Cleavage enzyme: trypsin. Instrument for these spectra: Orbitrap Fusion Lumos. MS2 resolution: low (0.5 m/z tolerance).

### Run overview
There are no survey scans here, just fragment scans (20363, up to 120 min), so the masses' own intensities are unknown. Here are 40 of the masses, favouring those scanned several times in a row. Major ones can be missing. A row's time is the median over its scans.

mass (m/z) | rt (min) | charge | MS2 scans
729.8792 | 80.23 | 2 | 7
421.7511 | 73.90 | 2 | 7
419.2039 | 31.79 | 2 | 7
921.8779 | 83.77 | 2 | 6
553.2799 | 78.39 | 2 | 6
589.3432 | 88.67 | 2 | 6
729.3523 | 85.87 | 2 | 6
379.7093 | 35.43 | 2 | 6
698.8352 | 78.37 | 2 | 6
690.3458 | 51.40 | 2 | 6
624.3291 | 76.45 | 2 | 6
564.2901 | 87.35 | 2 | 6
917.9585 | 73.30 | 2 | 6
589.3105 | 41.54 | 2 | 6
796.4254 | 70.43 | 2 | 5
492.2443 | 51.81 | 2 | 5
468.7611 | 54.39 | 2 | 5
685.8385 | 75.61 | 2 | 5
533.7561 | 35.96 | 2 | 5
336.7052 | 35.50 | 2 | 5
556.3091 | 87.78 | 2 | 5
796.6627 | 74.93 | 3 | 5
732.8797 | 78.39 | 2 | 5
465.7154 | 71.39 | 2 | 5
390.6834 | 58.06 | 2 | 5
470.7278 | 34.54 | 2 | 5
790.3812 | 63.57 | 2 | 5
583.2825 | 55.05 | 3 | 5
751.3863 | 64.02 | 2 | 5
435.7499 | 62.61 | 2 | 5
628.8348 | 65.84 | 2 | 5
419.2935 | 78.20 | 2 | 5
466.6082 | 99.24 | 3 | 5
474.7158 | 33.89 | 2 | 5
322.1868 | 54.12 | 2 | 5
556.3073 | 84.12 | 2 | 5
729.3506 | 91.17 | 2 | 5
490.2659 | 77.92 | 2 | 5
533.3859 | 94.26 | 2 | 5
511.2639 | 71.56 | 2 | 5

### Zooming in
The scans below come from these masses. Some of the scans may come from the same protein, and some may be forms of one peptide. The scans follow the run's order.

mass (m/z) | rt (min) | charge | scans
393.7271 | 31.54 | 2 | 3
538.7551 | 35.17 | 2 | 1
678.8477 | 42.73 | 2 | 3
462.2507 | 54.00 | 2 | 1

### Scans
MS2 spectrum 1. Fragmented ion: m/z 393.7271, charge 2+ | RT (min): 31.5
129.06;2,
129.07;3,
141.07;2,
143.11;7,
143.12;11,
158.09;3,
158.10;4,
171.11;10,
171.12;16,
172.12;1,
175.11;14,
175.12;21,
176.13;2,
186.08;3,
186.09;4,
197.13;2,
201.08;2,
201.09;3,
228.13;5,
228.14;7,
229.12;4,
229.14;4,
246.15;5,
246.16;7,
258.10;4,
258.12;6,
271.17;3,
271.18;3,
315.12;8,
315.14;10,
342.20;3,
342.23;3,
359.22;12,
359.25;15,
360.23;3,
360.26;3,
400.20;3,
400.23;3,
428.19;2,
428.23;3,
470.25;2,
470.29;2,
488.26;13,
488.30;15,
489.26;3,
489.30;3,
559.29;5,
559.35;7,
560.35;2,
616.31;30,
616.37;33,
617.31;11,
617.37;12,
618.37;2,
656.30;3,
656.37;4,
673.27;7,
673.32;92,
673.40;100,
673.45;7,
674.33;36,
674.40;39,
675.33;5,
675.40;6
Peptide call: IGGALEAR
Assignment confidence: likely
Alternative assignments: IGGAELAR, unlikely
Fragment matches under the best match:
- 143.12: a2
- 158.10: y1-NH3
- 171.12: b2
- 175.12: y1
- 246.16: y2
- 470.25: y4-H2O
- 488.30: y4
- 489.26: y4 iso1
- 559.35: y5
- 560.35: y5 iso1
- 616.37: y6
- 617.31: y6 iso1
- 656.37: y7-NH3
- 673.40: y7

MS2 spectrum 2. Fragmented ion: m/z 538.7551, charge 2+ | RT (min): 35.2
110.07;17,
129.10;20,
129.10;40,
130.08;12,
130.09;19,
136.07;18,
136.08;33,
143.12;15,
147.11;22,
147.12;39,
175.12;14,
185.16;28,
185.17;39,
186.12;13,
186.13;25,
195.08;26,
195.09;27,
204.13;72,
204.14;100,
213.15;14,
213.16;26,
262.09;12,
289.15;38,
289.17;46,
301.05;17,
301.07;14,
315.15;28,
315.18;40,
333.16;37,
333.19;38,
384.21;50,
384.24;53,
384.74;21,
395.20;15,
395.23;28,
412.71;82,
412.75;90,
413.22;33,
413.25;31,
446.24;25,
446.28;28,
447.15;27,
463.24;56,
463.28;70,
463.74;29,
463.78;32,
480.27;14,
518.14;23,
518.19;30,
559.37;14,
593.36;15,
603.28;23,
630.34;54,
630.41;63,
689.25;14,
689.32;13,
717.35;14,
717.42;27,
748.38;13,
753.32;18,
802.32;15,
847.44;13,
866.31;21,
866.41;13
Peptide call: QDMALAGGADK
Assignment confidence: probable
Fragment matches:
- 129.10: y1-H2O
- 147.12: y1
- 262.09: y2
- 315.15: y3-H2O
- 333.19: y3
- 446.28: b4
- 518.19: y6
- 559.37: b5
- 630.41: b6

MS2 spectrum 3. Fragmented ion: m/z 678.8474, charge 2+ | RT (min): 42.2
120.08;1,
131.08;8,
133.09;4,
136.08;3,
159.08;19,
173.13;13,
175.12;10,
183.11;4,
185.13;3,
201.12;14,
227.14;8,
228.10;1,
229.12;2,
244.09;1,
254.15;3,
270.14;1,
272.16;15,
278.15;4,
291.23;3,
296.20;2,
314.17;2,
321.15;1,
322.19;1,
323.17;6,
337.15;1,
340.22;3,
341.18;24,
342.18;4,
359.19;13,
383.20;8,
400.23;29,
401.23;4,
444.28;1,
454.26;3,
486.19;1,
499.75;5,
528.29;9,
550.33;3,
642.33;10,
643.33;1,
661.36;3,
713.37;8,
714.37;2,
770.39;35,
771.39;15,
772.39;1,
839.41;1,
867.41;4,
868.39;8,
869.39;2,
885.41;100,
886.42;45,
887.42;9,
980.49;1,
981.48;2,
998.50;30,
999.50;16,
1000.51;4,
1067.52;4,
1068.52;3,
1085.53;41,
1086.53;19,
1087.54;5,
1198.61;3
Peptide call: ADDGLVEAARSPR
Assignment confidence: confident
Fragment matches:
- 159.08: a2
- 175.12: y1
- 254.15: y2-H2O
- 272.16: y2
- 341.18: y3-H2O or b4-H2O
- 359.19: y3 or b4
- 454.26: b5-H2O
- 528.29: y10^2
- 771.39: b8
- 772.39: b8 iso1
- 867.41: y8-H2O
- 868.39: y8-NH3
- 869.39: y8-NH3 iso1
- 885.41: y8
- 886.42: y8 iso1
- 998.50: y9 or b10
- 1067.52: b11-H2O
- 1085.53: b11
- 1086.53: b11 iso1

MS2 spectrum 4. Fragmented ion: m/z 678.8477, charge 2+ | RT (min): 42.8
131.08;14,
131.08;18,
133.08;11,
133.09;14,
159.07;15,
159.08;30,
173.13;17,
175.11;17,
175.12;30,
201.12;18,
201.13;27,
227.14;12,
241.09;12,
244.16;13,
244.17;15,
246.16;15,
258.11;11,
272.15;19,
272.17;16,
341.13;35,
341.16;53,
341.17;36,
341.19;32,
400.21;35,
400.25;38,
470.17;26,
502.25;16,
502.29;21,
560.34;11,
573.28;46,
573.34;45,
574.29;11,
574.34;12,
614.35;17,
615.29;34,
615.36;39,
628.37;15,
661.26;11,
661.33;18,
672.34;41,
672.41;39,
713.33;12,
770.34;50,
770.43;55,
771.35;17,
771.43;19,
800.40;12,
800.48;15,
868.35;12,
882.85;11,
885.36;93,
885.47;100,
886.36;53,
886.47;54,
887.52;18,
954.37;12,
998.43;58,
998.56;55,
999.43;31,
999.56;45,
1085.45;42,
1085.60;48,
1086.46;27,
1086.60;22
Same precursor as scan 3. Shared peaks include that scan's b11, y1, y2 and y8.
Peptide call: ADDGLVEAARSPR
Assignment confidence: probable
Fragment matches:
- 159.08: a2
- 175.12: y1
- 272.15: y2
- 341.13: b4-H2O
- 885.47: y8
- 886.36: y8 iso1
- 998.56: y9
- 999.43: y9 iso1
- 1085.60: b11
- 1086.46: b11 iso1

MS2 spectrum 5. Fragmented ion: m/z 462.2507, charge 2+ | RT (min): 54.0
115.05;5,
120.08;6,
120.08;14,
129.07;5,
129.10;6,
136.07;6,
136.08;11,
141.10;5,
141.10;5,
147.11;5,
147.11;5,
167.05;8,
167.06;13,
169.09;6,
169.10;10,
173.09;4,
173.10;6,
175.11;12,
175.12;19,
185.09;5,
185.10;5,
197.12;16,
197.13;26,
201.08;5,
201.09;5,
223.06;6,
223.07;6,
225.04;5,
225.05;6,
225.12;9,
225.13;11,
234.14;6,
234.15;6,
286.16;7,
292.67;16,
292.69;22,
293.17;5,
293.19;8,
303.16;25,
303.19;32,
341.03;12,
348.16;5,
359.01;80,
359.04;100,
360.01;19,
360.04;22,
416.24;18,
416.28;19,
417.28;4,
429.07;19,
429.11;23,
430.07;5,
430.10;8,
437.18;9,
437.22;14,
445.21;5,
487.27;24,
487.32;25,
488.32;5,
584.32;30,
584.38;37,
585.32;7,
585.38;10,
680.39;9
Peptide call: (pyro)-QIDPAIQR
Assignment confidence: confident
Source protein: Keratin, type II cytoskeletal 6C (KRT6C, P48668) (or a close relative), a common contaminant
Fragment matches:
- 175.12: y1
- 197.13: a2
- 225.13: b2
- 286.16: y2-NH3
- 292.69: y5^2
- 303.19: y2
- 416.28: y3
- 417.28: y3 iso1
- 437.22: b4
- 487.32: y4
- 488.32: y4 iso1
- 584.38: y5
- 585.32: y5 iso1

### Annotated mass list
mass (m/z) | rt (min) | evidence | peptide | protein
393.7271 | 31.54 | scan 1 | IGGALEAR (uncertain) | -
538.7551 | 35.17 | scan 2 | QDMALAGGADK | -
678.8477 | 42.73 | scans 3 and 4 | ADDGLVEAARSPR | -
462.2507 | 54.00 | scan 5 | (pyro)-QIDPAIQR | KRT6C (or a close relative), a contaminant